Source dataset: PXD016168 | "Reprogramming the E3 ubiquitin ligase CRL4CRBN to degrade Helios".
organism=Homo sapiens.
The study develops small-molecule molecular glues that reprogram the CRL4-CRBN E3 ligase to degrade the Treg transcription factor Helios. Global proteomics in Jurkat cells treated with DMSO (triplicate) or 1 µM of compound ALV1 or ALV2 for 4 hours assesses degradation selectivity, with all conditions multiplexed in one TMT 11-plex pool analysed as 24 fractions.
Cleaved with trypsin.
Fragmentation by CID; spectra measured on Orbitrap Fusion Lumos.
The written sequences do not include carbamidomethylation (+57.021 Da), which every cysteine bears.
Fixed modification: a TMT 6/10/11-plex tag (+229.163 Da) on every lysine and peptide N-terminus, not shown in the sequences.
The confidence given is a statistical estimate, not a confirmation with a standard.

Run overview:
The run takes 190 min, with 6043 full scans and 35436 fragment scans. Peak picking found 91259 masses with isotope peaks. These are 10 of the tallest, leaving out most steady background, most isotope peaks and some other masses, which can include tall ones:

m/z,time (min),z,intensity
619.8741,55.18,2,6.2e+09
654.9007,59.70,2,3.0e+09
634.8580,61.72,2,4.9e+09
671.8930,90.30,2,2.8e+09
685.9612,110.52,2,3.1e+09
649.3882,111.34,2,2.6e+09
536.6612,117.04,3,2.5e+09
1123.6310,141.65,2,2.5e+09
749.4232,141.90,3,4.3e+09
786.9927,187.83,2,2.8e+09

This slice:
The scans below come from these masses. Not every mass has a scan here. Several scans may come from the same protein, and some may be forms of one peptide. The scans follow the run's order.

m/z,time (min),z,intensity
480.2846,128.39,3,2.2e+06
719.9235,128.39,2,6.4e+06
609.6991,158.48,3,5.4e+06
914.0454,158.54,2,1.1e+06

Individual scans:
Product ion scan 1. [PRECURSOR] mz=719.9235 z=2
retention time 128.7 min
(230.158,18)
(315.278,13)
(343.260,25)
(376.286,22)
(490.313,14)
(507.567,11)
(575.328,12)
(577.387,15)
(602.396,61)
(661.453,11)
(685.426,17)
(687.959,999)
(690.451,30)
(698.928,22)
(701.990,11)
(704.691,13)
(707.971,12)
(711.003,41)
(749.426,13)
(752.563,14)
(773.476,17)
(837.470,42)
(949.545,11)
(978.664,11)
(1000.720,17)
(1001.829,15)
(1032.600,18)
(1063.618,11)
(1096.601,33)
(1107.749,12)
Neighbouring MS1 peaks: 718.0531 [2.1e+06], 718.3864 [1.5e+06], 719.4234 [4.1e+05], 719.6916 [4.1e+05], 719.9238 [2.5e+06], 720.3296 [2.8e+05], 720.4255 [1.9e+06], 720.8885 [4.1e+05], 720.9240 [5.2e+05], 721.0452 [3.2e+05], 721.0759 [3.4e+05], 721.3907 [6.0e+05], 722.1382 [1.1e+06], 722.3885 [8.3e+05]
Proposed peptide: IFSLM[+15.9949]PEK, very likely, 90%
Protein: Small ribosomal subunit protein mS39 (PTCD3, Q96EY7)
Fragment annotation:
(230.158,18) = ?
(315.278,13) = ?
(343.260,25) = b1
(376.286,22) = y1
(490.313,14) = b2
(507.567,11) = ?
(575.328,12) = ?
(577.387,15) = b3
(602.396,61) = y3
(661.453,11) = ?
(685.426,17) = y4-CH4SO
(687.959,999) = ?
(690.451,30) = b4
(698.928,22) = ?
(701.990,11) = ?
(704.691,13) = ?
(707.971,12) = ?
(711.003,41) = ?
(749.426,13) = y4
(752.563,14) = ?
(773.476,17) = ?
(837.470,42) = b5
(949.545,11) = y6
(978.664,11) = ?
(1000.720,17) = ?
(1001.829,15) = ?
(1032.600,18) = y7-CH4SO
(1063.618,11) = b7
(1096.601,33) = y7
(1107.749,12) = ?

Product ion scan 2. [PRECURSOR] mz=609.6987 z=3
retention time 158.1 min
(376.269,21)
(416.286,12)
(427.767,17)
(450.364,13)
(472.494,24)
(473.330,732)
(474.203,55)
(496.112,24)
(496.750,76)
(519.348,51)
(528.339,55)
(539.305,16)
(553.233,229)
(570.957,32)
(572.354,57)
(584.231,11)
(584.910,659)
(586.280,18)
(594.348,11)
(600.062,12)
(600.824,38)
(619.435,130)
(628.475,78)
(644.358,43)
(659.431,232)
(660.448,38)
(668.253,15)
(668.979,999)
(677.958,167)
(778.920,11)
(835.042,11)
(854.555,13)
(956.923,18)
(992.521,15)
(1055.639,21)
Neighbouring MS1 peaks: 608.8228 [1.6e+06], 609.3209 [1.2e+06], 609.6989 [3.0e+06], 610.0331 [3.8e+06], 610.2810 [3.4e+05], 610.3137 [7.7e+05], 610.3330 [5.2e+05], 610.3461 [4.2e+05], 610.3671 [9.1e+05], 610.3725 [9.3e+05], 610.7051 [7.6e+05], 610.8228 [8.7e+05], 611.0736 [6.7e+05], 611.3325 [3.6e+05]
Proposed peptide: SVPMPLSNISVPK, very likely, 90%
Protein: Glucocorticoid-induced transcript 1 protein (GLCCI1, Q86VQ1)
Fragment annotation:
(376.269,21) = y1
(416.286,12) = b2
(427.767,17) = ?
(450.364,13) = ?
(472.494,24) = ?
(473.330,732) = y2
(474.203,55) = ?
(496.112,24) = ?
(496.750,76) = ?
(519.348,51) = ?
(528.339,55) = ?
(539.305,16) = ?
(553.233,229) = ?
(570.957,32) = ?
(572.354,57) = ?
(584.231,11) = ?
(584.910,659) = ?
(586.280,18) = ?
(594.348,11) = ?
(600.062,12) = ?
(600.824,38) = ?
(619.435,130) = ?
(628.475,78) = ?
(644.358,43) = b4
(659.431,232) = y4
(660.448,38) = ?
(668.253,15) = ?
(668.979,999) = ?
(677.958,167) = ?
(778.920,11) = ?
(835.042,11) = ?
(854.555,13) = ?
(956.923,18) = ?
(992.521,15) = ?
(1055.639,21) = ?

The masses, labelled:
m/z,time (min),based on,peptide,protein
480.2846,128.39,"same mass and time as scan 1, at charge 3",IFSLM[+15.9949]PEK,PTCD3
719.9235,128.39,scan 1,IFSLM[+15.9949]PEK,PTCD3
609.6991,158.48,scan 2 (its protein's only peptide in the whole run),SVPMPLSNISVPK,GLCCI1 (rests on one peptide)
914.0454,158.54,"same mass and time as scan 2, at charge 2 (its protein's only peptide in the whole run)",SVPMPLSNISVPK,GLCCI1 (rests on one peptide)